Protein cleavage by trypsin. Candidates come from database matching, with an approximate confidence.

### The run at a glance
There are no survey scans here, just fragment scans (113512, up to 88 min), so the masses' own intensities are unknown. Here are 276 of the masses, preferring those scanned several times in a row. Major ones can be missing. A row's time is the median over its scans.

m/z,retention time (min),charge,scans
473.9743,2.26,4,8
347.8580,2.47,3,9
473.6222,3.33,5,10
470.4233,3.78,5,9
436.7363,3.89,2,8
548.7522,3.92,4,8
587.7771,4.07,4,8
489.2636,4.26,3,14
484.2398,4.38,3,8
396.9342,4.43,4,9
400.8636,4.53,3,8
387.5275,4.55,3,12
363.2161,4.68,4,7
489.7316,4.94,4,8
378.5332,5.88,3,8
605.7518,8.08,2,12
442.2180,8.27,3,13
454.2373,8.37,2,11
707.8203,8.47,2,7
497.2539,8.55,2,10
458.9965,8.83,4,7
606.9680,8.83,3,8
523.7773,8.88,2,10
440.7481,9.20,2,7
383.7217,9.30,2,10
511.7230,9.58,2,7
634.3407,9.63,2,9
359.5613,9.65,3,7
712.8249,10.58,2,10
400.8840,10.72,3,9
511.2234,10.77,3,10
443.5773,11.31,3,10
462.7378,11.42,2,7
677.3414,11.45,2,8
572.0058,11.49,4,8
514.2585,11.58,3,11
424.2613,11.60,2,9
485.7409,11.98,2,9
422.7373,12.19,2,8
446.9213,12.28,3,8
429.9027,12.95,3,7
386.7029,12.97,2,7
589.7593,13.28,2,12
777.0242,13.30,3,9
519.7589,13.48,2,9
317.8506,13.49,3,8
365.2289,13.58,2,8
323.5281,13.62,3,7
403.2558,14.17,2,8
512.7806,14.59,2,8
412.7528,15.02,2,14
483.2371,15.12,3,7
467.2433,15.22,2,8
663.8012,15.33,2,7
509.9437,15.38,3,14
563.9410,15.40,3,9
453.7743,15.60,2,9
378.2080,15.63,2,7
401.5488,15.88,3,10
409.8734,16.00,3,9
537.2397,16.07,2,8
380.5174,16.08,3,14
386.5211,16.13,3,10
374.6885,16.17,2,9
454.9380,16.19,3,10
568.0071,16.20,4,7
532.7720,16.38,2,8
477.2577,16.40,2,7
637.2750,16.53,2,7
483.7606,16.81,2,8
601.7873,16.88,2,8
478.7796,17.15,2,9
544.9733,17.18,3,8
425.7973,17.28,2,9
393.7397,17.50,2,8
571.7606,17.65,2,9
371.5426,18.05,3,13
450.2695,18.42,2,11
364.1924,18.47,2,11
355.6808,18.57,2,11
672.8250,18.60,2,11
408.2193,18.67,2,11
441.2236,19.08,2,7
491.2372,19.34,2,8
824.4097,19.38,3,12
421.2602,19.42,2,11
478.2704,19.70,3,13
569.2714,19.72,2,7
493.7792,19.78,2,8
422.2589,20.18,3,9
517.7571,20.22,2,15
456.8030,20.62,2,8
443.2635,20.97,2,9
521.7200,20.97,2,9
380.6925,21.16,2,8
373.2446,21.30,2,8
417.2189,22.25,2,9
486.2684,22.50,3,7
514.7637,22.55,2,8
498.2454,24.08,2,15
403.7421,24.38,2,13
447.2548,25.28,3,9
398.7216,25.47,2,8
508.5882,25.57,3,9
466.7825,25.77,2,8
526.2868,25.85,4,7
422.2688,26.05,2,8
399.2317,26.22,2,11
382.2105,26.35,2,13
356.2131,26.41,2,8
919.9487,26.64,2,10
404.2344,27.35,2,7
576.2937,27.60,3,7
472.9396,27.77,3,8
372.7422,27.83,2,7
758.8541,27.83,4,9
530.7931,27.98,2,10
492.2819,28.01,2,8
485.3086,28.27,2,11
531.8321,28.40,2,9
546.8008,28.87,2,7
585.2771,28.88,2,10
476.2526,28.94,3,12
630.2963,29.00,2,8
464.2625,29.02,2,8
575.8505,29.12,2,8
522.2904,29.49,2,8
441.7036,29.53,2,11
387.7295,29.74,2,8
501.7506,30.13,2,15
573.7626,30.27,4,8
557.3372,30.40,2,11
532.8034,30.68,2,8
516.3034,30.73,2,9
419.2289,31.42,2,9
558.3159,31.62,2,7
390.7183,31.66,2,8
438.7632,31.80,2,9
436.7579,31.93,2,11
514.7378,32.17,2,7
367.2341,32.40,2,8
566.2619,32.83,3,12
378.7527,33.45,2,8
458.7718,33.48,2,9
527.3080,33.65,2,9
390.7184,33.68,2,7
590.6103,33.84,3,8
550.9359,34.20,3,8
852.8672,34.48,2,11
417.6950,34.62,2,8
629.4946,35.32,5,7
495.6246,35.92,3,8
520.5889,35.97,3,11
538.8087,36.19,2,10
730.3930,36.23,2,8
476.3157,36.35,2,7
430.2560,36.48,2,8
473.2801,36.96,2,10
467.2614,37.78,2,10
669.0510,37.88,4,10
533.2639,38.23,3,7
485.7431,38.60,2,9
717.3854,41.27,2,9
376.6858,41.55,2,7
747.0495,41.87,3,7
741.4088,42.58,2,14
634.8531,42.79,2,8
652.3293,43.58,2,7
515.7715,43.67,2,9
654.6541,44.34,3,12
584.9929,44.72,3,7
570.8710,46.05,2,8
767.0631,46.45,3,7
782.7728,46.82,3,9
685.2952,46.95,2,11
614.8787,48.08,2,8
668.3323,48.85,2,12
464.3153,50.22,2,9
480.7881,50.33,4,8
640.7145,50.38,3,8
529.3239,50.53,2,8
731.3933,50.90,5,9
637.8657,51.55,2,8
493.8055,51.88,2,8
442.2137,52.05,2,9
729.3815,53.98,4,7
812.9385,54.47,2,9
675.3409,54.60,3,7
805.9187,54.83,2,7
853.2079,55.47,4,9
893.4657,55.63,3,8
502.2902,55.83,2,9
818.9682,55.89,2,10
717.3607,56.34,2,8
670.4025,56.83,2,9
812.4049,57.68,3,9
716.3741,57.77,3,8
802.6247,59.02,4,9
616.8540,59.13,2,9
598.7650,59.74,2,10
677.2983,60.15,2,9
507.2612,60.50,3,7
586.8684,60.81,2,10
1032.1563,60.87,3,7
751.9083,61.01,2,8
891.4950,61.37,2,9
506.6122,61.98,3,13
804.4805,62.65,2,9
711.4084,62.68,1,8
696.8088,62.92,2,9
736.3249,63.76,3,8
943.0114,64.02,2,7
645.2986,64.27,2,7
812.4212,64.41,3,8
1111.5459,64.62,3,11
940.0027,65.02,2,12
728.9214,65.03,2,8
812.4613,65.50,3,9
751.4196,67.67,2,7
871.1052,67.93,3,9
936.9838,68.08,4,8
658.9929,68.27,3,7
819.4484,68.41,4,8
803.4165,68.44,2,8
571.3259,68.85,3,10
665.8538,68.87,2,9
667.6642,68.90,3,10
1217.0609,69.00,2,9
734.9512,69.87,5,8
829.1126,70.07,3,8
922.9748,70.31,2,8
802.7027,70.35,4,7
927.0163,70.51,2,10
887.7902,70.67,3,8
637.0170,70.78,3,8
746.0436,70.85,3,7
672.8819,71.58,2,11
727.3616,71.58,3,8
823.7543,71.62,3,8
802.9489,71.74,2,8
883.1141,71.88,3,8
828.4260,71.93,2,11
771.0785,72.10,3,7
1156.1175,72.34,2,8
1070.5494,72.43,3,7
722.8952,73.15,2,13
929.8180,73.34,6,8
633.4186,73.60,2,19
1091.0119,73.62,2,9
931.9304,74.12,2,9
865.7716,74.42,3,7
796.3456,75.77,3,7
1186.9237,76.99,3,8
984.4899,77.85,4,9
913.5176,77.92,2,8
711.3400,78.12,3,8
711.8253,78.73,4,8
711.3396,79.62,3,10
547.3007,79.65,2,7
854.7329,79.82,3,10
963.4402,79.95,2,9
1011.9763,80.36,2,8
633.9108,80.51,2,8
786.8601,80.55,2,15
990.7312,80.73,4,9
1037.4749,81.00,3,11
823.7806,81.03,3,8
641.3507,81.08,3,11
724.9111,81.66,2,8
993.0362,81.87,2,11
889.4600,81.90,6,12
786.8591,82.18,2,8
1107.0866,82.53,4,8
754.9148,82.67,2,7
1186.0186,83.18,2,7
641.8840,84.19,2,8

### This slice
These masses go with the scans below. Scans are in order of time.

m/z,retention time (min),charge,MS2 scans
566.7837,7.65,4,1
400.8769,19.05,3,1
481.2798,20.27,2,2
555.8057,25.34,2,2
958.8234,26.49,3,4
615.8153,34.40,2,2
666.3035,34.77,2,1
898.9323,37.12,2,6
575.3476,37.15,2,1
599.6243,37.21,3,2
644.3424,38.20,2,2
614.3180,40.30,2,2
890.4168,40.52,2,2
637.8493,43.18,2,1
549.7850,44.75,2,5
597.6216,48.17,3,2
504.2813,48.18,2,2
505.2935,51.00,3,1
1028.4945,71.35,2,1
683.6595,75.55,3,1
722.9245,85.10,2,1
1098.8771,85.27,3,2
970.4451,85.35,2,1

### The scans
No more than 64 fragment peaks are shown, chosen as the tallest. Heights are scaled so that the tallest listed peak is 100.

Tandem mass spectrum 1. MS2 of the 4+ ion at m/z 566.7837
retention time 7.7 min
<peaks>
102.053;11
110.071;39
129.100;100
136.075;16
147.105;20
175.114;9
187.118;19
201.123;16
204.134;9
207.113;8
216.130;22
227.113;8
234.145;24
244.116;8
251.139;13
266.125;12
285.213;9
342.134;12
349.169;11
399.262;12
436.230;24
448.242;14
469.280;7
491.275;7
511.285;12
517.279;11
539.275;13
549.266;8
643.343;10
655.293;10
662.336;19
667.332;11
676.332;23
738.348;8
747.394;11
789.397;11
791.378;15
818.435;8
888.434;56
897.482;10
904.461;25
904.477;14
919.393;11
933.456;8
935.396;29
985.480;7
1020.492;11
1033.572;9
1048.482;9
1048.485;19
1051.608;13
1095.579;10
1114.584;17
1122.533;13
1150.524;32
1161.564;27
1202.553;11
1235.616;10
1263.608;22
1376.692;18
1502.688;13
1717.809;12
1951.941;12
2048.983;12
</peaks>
Assignments:
ion	m/z
y2 +SK	234.145
y3 +D	349.169
y4 +V	448.242
y6 +DV	662.336
y7 +E	791.378
y8 +P	888.434
y10 +IL	1114.584
y18	1951.941
y19 +P	2048.983
b2 +SK	216.130
b11	1150.524
b12 +I	1263.608
b13 +L	1376.692
b16 +PED	1717.809
a11	1122.533
a12	1235.616
int(PEDVVD)	655.293
immonium H	110.071
Top candidate: SKPSSSSQSHHILPEDVVDSK
Chance of being right: 0.99

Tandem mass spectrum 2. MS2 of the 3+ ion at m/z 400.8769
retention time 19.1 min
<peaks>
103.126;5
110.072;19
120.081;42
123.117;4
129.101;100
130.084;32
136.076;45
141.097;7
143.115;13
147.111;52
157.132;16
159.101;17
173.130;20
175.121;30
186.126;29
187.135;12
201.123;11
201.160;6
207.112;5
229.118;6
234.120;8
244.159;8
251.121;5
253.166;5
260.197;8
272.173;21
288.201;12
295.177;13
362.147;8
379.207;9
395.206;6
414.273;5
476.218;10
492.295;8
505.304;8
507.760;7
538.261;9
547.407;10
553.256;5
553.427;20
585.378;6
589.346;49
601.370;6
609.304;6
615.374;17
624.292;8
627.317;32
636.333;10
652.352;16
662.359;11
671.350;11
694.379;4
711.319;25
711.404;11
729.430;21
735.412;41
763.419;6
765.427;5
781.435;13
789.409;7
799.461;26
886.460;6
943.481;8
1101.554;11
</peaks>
Assignments:
ion	m/z
y1 +K	147.111
y5	652.352
y6 +H	789.409
y6^2	395.206
y7 +P	886.460
y8 +G	943.481
y9^2 +A	507.760
y10 +S	1101.554
y1-H2O	129.101
y1-NH3	130.084
immonium H	110.072
immonium F	120.081
Top candidate: VSAGPHFNPFK
Chance of being right: 0.99

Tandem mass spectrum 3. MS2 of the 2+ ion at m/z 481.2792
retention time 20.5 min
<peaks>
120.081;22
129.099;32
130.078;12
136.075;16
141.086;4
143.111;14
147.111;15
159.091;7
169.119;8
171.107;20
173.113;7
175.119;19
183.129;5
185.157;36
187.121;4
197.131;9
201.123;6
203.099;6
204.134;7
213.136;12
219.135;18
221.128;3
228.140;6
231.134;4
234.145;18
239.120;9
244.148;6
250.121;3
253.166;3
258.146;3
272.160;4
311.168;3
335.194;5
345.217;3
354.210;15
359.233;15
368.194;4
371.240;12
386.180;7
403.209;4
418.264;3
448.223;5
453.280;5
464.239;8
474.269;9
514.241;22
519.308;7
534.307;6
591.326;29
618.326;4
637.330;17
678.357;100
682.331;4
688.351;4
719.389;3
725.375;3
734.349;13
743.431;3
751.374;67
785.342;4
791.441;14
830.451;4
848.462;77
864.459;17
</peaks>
Assignments:
ion	m/z
y1 +R	175.119
y3 +PV	371.240
y4 +Y	534.307
y5 +G	591.326
y6 +S	678.357
y7 +I	791.441
y8 +G	848.462
y3-NH3	354.210
y8-H2O	830.451
int(GIS)	258.146
immonium Y	136.075
Top candidate: IGISGYPVR
Chance of being right: 0.99

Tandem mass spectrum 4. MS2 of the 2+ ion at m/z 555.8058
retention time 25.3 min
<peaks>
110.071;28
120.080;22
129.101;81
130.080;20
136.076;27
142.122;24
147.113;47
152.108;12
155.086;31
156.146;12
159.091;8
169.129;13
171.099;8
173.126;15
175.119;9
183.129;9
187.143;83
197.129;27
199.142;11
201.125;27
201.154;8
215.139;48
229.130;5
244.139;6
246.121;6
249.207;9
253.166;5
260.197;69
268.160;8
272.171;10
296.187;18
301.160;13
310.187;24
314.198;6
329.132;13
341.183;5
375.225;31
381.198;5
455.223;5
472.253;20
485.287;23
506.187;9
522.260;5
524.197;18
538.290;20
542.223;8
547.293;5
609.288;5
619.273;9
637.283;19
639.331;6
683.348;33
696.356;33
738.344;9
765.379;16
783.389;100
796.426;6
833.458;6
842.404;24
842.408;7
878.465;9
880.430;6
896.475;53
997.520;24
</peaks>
Assignments:
ion	m/z
y1 +K	147.113
y2 +L	260.197
y3 +D	375.225
y4 +Y	538.290
y5 +T	639.331
y6 +G	696.356
y7 +S	783.389
y8 +I	896.475
y9 +T	997.520
b2 +LT	215.139
y1-H2O	129.101
y7-H2O	765.379
y8-H2O	878.465
b2-H2O	197.129
a2	187.143
parent-NH3^2	547.293
int(IS)	201.125
immonium Y	136.076
Top candidate: LTISGTYDLK
Chance of being right: 0.99

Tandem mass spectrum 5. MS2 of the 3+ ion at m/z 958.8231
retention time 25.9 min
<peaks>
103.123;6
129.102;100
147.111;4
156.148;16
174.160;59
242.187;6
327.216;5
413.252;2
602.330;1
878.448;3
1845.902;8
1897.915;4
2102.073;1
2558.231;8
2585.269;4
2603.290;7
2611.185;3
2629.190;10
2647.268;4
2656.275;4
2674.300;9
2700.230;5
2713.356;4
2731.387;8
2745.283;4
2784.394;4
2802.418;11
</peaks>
Assignments: none
Top candidate: unidentified

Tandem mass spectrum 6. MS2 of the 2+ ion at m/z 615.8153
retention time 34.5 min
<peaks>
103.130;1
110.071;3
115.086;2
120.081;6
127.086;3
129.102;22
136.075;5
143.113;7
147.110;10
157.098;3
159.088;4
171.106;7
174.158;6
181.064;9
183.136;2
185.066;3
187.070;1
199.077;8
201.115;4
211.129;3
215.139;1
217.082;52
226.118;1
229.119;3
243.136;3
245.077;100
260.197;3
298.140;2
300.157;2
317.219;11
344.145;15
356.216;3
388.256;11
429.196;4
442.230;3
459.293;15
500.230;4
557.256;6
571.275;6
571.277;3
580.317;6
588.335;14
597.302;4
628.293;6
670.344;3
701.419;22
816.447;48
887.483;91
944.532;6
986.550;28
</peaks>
Assignments:
ion	m/z
y2 +IK	260.197
y3 +G	317.219
y4 +A	388.256
y5 +A	459.293
y6 +E	588.335
y7 +L	701.419
y8 +D	816.447
y9 +A	887.483
y10 +V	986.550
b2 +DE	245.077
b3 +V	344.145
y1-H2O	129.102
a2	217.082
int(AD)	187.070
int(LE-CO)	215.139
int(EV)	229.119
int(LE)	243.136
int(EVA)	300.157
int(ADLE)	429.196
Top candidate: DEVADLEAAGIK
Chance of being right: 0.99

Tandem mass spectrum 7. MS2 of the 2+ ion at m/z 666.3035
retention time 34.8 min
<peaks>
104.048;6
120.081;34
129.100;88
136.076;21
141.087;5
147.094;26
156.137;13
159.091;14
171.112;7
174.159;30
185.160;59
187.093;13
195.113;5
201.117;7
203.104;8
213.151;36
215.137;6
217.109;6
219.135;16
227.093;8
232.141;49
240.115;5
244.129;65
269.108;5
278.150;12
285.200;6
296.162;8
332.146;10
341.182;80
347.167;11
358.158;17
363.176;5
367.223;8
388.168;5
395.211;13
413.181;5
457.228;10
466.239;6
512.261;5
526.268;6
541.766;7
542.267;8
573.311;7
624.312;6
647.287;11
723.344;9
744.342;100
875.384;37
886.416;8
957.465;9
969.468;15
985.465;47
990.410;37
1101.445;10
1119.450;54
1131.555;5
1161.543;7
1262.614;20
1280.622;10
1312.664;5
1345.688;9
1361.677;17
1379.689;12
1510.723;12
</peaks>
Assignments:
ion	m/z
y2 +GR	232.141
y3 +N(+0.98)	347.167
y5 +NW	647.287
y6 +P	744.342
y7 +M	875.384
y8 +D	990.410
y9 +E	1119.450
b4	457.228
y9-H2O	1101.445
int(LED)	358.158
immonium W	159.091
Top candidate: VLEDMPNWN(+0.98)GR
Chance of being right: 0.99

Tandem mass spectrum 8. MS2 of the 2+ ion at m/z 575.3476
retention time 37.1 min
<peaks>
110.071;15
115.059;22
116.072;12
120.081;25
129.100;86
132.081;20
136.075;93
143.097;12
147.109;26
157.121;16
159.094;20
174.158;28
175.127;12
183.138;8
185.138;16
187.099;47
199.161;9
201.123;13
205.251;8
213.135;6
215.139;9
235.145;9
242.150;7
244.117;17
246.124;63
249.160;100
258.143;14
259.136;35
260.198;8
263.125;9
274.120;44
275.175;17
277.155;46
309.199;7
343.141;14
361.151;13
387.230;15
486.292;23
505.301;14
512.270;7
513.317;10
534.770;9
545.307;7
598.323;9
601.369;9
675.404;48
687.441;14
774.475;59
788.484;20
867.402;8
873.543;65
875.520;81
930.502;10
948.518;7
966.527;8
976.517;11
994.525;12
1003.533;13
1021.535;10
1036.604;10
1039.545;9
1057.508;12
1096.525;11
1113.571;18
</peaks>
Assignments:
ion	m/z
y2 +QK	275.175
y6	687.441
y7 +S	774.475
y8 +V	873.543
y9 +Y	1036.604
b2 +LY	277.155
b8	875.520
y2-NH3	258.143
a2	249.160
immonium Y	136.075
Top candidate: LYVSSVLIQK
Chance of being right: 0.85

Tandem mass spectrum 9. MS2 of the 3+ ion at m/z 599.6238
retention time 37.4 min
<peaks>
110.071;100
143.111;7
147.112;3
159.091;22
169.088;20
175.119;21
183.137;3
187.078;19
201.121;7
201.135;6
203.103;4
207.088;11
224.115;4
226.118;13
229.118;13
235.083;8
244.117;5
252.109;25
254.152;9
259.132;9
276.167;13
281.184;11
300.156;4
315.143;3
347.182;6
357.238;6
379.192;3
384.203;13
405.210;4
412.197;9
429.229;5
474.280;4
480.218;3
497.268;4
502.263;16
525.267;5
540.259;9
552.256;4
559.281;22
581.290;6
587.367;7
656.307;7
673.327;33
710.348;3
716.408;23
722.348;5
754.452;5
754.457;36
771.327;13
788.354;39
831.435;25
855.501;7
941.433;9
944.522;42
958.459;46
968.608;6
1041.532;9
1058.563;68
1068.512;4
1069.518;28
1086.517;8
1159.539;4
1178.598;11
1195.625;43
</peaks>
Assignments:
ion	m/z
y1 +R	175.119
y2 +T	276.167
y3 +E	405.210
y4 +P	502.263
y5 +G	559.281
y6 +N	673.327
y7 +D	788.354
y9 +GL	958.459
y10 +Q	1086.517
b3 +EGI	300.156
b6 +PAG	525.267
y6-NH3	656.307
y7-NH3	771.327
y9-NH3	941.433
y10-H2O	1068.512
a6	497.268
int(PAG)	226.118
int(AGW)	315.143
int(PAGW)	412.197
int(PAGWQ)	540.259
immonium W	159.091
Top candidate: EGIPAGWQGLDNGPETR
Chance of being right: 0.99
Likely interfering peptide: HNIDELWLR/2 at m/z 598.31, with b2 252.109, y3 474.280, b4 480.218, y4 587.367, y5 716.408, b6 722.348, y6 831.435, y7 944.522, y8 1058.563

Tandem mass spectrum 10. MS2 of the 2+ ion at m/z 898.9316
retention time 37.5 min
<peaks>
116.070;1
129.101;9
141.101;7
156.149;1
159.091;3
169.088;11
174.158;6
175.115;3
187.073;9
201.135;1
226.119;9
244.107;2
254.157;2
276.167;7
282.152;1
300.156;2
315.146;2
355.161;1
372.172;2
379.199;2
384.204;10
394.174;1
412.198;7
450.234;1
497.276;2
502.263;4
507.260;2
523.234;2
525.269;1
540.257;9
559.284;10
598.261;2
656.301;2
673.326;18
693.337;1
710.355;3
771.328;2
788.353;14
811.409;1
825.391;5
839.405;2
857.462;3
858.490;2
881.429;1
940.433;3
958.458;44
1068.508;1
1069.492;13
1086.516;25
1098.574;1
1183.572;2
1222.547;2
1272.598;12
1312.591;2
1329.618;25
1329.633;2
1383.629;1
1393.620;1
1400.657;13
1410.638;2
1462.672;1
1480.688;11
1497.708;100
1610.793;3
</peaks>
Same neutral mass as scan 9, in a different charge state and at about the same time. Shared peaks include scan 9's b6, y2, y4, y5, y6, y7, y9 and y10.
Assignments:
ion	m/z
y2 +TR	276.167
y4 +PE	502.263
y5 +G	559.284
y6 +N	673.326
y7 +D	788.353
y9 +GL	958.458
y10 +Q	1086.516
y11 +W	1272.598
y12 +G	1329.618
y13 +A	1400.657
y14 +P	1497.708
y15 +I	1610.793
b2 +EG	187.073
b3 +I	300.156
b6 +PAG	525.269
b8 +WQ	839.405
y6-NH3	656.301
y7-NH3	771.328
y10-H2O	1068.508
y10-NH3	1069.492
y12-NH3	1312.591
y13-NH3	1383.629
y14-NH3	1480.688
b4-H2O	379.199
b5-H2O	450.234
b6-H2O	507.260
b7-H2O	693.337
a6	497.276
a8	811.409
int(PAG)	226.119
int(GW)	244.107
int(WQ)	315.146
int(PAGW)	412.198
int(PAGWQ)	540.257
immonium W	159.091
Top candidate: EGIPAGWQGLDNGPETR
Chance of being right: 0.99

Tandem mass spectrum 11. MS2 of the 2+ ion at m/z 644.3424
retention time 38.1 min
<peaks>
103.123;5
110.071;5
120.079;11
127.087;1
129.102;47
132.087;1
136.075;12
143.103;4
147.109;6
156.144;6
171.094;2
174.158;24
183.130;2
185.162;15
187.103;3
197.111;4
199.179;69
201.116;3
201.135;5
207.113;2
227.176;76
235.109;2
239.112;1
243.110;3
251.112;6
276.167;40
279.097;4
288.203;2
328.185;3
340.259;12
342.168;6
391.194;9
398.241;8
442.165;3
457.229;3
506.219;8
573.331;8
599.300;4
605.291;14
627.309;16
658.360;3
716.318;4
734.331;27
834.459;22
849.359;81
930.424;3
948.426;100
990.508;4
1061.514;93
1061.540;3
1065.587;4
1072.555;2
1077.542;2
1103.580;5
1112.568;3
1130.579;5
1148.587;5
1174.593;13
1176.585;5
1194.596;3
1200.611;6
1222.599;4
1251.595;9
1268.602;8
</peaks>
Assignments:
ion	m/z
y2 +TR	276.167
y3 +D	391.194
y4 +D	506.219
y5 +V	605.291
y6 +E	734.331
y7 +D	849.359
y8 +V	948.426
y9 +I	1061.514
y10 +L	1174.593
b2 +IL	227.176
b3 +I	340.259
y6-H2O	716.318
y8-H2O	930.424
a2	199.179
int(IVD)	328.185
int(IVDE)	457.229
Top candidate: ILIVDEVDDTR
Chance of being right: 0.99

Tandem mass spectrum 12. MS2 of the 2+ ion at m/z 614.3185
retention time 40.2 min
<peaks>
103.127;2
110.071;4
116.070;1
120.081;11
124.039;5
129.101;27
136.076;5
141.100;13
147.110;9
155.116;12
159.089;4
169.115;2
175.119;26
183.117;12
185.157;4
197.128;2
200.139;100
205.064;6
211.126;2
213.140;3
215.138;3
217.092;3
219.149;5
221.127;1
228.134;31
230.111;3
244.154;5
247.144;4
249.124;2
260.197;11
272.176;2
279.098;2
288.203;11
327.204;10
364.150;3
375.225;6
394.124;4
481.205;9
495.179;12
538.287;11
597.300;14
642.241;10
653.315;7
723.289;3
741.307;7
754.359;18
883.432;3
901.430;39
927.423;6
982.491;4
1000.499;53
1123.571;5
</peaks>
Assignments:
ion	m/z
y1 +K	147.110
y2 +I	260.197
y3 +D	375.225
y4 +Y	538.287
y5 +D	653.315
y6 +T	754.359
y7 +F	901.430
y8 +V	1000.499
b2 +NI	228.134
b3 +V	327.204
y1-H2O	129.101
y8-H2O	982.491
a2	200.139
int(VF-CO)	219.149
int(FT-CO)	221.127
int(VF)	247.144
int(FT)	249.124
int(DY)	279.098
int(FTD)	364.150
int(DYD)	394.124
immonium F	120.081
immonium Y	136.076
Top candidate: NIVFTDYDIK
Chance of being right: 0.99

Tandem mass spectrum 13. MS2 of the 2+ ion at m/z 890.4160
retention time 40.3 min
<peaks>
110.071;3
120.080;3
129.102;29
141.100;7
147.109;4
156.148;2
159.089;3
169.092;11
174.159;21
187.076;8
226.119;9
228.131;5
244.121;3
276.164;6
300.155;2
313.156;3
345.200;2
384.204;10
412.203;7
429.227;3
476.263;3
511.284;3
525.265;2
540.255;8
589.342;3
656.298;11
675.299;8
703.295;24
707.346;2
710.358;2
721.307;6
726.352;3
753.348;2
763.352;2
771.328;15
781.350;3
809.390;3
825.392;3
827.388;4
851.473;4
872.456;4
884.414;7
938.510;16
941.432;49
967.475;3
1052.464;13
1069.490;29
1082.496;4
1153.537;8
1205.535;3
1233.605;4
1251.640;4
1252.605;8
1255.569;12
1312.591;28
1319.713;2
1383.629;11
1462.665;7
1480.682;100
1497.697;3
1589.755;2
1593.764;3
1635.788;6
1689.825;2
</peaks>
Against scan 10, the neutral mass is about 17.03 Da lighter. Recurring here: scan 10's b3, b6 and y2. Shifted by that mass: that scan's y6 to 656.298, y7 to 771.328, y9 to 941.432, y10 to 1069.490, y11 to 1255.569.
Assignments:
ion	m/z
y2 +TR	276.164
y6	656.298
y7 +D	771.328
y8 +L	884.414
y9 +G	941.432
y10 +Q	1069.490
y11 +W	1255.569
y12 +G	1312.591
y13 +A	1383.629
y14 +P	1480.682
y15 +I	1593.764
b3 +EGI	300.155
b6 +PAG	525.265
y10-NH3	1052.464
y14-H2O	1462.665
int(PAG)	226.119
int(PAGWQ)	540.255
immonium W	159.089
Top candidate: EGIPAGWQGLDN(-17.03)GPETR
Chance of being right: 0.70

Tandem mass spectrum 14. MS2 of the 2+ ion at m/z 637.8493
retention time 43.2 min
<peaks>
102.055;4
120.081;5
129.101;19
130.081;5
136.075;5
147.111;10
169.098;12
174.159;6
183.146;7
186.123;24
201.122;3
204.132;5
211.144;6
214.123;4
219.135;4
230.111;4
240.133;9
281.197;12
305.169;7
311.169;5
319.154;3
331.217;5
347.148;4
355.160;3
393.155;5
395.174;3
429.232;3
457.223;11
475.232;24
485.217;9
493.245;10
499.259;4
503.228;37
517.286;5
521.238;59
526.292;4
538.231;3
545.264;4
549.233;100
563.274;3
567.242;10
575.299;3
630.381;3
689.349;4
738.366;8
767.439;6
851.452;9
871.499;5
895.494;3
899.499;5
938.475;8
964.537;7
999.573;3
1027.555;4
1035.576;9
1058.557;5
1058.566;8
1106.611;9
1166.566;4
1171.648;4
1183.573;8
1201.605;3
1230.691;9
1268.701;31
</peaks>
Assignments:
ion	m/z
y1 +K	147.111
y5	575.299
y6 +Y	738.366
y7 +L	851.452
y8 +L	964.537
y9 +A	1035.576
y10 +A	1106.611
b2 +AP	169.098
b3 +A	240.133
b4 +A	311.169
y1-H2O	129.101
y4-NH3	429.232
immonium E	102.055
immonium Y	136.075
Top candidate: APAALLYEDALK
Chance of being right: 0.90

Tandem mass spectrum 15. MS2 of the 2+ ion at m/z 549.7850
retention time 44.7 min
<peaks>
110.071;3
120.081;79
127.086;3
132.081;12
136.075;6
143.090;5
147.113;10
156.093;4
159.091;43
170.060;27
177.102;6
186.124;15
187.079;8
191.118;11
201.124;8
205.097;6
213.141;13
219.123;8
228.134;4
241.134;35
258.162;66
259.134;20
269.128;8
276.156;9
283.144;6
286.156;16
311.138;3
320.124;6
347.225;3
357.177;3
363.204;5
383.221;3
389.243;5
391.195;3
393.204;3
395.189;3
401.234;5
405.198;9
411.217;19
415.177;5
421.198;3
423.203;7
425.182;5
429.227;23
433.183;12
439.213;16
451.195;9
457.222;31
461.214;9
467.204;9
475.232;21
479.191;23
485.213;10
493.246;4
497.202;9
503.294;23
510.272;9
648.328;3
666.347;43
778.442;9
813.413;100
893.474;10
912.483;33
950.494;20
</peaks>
Assignments:
ion	m/z
y1 +K	147.113
y2 +E	276.156
y3 +L	389.243
y6 +YGG	666.347
y7 +F	813.413
y8 +V	912.483
b2 +WV	286.156
a2	258.162
int(GGL)	228.134
int(FY-CO)	283.144
int(FY)	311.138
int(GGLE)	357.177
int(YGGL)	391.195
int(FYGG)	425.182
immonium F	120.081
immonium Y	136.075
immonium W	159.091
Top candidate: WVFYGGLEK
Chance of being right: 0.99

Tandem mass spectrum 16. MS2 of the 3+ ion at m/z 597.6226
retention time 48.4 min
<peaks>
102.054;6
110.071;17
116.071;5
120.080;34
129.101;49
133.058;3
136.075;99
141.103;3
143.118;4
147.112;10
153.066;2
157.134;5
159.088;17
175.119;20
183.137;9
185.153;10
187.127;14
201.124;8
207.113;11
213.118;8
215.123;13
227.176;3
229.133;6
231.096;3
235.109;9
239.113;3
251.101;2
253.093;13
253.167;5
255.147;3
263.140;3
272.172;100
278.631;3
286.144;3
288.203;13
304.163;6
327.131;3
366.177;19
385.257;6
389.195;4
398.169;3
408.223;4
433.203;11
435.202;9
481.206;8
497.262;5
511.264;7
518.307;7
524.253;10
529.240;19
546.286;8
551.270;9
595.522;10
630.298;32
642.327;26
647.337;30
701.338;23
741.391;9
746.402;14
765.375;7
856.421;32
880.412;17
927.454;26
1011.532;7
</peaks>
Assignments:
ion	m/z
y1 +R	175.119
y2 +P	272.172
y5 +GWD	630.298
y6 +A	701.338
b2 +DH	253.093
b3 +I	366.177
b4 +Y	529.240
b5 +I	642.327
b6 +V	741.391
b7 +D	856.421
b8 +A	927.454
y2-NH3	255.147
y4-NH3^2	278.631
int(AY-CO)	207.113
int(AY)	235.109
immonium H	110.071
immonium Y	136.075
Top candidate: DHIYIVDAYAGWDPR
Chance of being right: 0.99

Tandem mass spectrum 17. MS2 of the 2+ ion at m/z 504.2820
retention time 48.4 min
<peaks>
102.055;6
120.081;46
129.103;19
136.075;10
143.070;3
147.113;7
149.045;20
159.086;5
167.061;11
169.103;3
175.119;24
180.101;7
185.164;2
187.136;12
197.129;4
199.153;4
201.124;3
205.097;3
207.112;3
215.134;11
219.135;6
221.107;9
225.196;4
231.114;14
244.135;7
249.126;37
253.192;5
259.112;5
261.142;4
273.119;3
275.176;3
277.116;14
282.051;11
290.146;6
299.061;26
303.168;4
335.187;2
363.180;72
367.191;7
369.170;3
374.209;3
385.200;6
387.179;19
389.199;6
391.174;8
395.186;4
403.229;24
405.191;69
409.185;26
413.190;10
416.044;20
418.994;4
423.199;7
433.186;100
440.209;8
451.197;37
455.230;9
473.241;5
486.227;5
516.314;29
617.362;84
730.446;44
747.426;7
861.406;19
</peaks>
Assignments:
ion	m/z
y1 +R	175.119
y2 +D	290.146
y3 +L	403.229
y4 +L	516.314
y5 +T	617.362
y6 +I	730.446
b2 +EF	277.116
y2-NH3	273.119
b4-H2O	473.241
a1	102.055
a2	249.126
immonium F	120.081
Top candidate: EFITLLDR isolated at M+1
Chance of being right: 0.99

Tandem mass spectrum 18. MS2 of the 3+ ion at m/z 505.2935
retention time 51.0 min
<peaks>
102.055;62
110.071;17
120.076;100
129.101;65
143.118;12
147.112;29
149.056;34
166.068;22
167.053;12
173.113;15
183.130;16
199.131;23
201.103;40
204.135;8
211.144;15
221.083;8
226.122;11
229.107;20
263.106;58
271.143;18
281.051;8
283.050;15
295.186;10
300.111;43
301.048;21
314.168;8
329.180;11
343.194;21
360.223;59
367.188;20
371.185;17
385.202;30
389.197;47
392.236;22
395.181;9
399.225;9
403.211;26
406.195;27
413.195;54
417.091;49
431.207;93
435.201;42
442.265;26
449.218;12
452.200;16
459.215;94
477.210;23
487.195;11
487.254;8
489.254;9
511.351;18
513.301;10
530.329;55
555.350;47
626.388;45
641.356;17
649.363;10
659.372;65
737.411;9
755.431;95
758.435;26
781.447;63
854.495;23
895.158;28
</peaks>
Assignments:
ion	m/z
y1 +K	147.112
y3 +VN	360.223
y5 +AV	530.329
y6 +E	659.372
y7 +V	758.435
b3 +KAE	329.180
b4 +L	442.265
b5 +L	555.350
b6 +A	626.388
b7 +E	755.431
b8 +V	854.495
y1-H2O	129.101
y3-NH3	343.194
y5-NH3	513.301
y6-H2O	641.356
b7-H2O	737.411
int(AEL)	314.168
int(VEAV)	399.225
immonium E	102.055
Top candidate: KAELLAEVEAVVNK isolated at M+1
Chance of being right: 0.99

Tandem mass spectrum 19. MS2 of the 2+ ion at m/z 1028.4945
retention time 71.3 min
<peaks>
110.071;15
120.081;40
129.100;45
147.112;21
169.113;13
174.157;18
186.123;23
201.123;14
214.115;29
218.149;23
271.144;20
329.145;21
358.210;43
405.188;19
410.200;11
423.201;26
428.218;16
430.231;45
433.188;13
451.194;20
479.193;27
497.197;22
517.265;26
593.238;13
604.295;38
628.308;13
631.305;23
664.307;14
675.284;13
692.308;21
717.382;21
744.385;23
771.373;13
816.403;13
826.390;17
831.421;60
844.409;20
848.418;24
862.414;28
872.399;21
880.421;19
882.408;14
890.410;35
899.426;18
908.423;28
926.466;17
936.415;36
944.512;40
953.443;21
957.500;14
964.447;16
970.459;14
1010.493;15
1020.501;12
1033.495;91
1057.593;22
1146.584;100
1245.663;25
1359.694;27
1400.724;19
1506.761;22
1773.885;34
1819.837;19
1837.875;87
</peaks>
Assignments:
ion	m/z
y1 +K	147.112
y2 +A	218.149
y4 +PD	430.231
y5 +S	517.265
y6 +S	604.295
y7 +L	717.382
y8 +M	848.418
y10 +GQ	1033.495
y11 +L	1146.584
y12 +V	1245.663
y13 +N	1359.694
y17	1837.875
y2-NH3	201.123
y16-NH3^2	862.414
y17-CH4SO	1773.885
y17-H2O	1819.837
int(PSFM(+15.99))	479.193
int(PSFM(+15.99)N)	593.238
int(PSFM(+15.99)NV)	692.308
immonium F	120.081
Top candidate: FAPSFM(+15.99)NVLGQMLSSPDAK
Chance of being right: 0.99

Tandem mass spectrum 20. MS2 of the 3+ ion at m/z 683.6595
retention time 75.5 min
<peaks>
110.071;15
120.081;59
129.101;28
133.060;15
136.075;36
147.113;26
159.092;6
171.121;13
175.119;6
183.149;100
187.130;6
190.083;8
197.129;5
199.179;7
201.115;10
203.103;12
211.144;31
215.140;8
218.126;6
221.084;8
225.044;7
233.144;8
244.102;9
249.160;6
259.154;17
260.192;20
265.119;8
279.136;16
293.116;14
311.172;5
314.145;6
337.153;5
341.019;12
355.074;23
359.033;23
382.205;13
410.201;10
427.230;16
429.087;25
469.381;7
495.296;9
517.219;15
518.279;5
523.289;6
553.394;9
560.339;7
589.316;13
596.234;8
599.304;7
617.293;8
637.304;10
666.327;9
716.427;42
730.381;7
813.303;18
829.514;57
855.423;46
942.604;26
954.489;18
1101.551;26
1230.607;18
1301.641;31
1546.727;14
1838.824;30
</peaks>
Assignments:
ion	m/z
y1 +K	147.113
y2 +L	260.192
y4 +EE	518.279
y5 +A	589.316
y7 +HE	855.423
y8 +V	954.489
y9 +F	1101.551
y10 +E	1230.607
y11 +A	1301.641
y13 +NM	1546.727
y15 +YE	1838.824
b2 +PI	211.144
b5 +YEN	617.293
y1-H2O	129.101
a2	183.149
immonium H	110.071
immonium F	120.081
immonium Y	136.075
Top candidate: PIYENMAEFVHEAEELK
Chance of being right: 0.99

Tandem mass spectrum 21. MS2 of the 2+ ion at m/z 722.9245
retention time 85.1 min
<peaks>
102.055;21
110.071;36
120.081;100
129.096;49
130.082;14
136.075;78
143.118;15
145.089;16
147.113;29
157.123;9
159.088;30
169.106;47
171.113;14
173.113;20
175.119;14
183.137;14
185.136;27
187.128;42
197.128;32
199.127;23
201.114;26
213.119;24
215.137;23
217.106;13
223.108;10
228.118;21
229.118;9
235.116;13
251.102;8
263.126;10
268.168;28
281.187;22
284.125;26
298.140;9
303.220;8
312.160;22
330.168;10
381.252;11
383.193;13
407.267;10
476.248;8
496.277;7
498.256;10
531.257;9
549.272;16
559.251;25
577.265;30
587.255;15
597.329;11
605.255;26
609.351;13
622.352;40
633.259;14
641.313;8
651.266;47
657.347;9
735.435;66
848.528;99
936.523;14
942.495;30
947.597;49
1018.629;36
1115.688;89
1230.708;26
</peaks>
Assignments:
ion	m/z
y1 +K	147.113
y3 +FL	407.267
y5 +SQ	622.352
y6 +L	735.435
y7 +I	848.528
y8 +V	947.597
y9 +A	1018.629
y10 +P	1115.688
y11 +D	1230.708
b2 +LT	215.137
b3 +D	330.168
b5 +PA	498.256
b6 +V	597.329
b2-H2O	197.128
b3-H2O	312.160
int(PAV)	268.168
int(DPA)	284.125
int(PAVI)	381.252
int(DPAV)	383.193
int(LSQF)	476.248
immonium F	120.081
Top candidate: LTDPAVILSQFLK
Chance of being right: 0.99

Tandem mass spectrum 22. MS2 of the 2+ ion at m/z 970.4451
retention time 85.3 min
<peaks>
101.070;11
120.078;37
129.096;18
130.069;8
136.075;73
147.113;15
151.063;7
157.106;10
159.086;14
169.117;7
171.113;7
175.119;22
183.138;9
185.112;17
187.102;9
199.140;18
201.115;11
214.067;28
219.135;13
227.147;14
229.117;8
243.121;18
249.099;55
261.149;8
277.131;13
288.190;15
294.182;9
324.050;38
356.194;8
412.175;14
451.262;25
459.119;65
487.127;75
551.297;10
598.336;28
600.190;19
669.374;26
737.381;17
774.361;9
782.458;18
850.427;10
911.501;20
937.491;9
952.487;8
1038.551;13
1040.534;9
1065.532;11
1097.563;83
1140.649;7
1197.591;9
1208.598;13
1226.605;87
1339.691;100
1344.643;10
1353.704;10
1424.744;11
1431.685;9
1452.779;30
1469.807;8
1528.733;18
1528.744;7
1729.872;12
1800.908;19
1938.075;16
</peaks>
Assignments:
ion	m/z
y1 +K	147.113
y2 +F	294.182
y4 +WA	551.297
y5 +W	737.381
y7 +SI	937.491
y9 +ME	1197.591
y10 +F	1344.643
y11 +S	1431.685
y12 +P	1528.733
immonium F	120.078
immonium Y	136.075
Top candidate: TM(+15.99)YPSFMESIWWAFK
Chance of being right: 0.99

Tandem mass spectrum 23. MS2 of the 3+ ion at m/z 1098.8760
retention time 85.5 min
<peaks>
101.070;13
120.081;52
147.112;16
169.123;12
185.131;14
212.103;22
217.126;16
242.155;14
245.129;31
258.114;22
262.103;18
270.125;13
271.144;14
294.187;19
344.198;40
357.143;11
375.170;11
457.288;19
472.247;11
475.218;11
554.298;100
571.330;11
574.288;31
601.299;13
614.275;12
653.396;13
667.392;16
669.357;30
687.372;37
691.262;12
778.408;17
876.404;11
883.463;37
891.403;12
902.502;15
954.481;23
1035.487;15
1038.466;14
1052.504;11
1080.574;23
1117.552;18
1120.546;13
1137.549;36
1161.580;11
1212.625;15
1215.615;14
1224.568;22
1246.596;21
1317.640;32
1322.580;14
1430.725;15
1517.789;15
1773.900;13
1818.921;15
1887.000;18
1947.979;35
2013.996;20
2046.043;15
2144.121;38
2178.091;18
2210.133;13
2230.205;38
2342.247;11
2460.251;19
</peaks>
Assignments:
ion	m/z
y1 +K	147.112
y2 +F	294.187
y4 +PY	554.298
y5 +I	667.392
y7 +SE	883.463
y8 +A	954.481
y9 +Y	1117.552
y10 +E	1246.596
y11 +A	1317.640
y12 +I	1430.725
b3 +NM(+15.99)I	375.170
b9	891.403
b10 +F	1038.466
b11 +V	1137.549
b12 +S	1224.568
y6-H2O	778.408
int(SPGD)	357.143
immonium F	120.081
Top candidate: NM(+15.99)IYGAGPAFVSPGDSVAIIAEYASEIPYFK isolated at M+1
Chance of being right: 0.98

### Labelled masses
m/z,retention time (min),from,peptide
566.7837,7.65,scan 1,SKPSSSSQSHHILPEDVVDSK
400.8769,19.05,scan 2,VSAGPHFNPFK
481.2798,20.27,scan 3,IGISGYPVR
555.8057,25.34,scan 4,LTISGTYDLK
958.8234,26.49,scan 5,not assigned
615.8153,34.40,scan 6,DEVADLEAAGIK
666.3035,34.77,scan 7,VLEDMPNWN(+0.98)GR
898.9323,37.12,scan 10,EGIPAGWQGLDNGPETR
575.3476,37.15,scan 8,LYVSSVLIQK
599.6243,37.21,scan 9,EGIPAGWQGLDNGPETR
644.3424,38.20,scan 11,ILIVDEVDDTR
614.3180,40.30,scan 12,NIVFTDYDIK
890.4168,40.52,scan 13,EGIPAGWQGLDN(-17.03)GPETR (uncertain)
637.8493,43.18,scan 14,APAALLYEDALK
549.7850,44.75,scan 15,WVFYGGLEK
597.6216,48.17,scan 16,DHIYIVDAYAGWDPR
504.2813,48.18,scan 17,EFITLLDR isolated at M+1
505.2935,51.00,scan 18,KAELLAEVEAVVNK isolated at M+1
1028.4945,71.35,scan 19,FAPSFM(+15.99)NVLGQMLSSPDAK
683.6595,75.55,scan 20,PIYENMAEFVHEAEELK
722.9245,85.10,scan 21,LTDPAVILSQFLK
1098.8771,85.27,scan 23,NM(+15.99)IYGAGPAFVSPGDSVAIIAEYASEIPYFK isolated at M+1
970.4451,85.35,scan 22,TM(+15.99)YPSFMESIWWAFK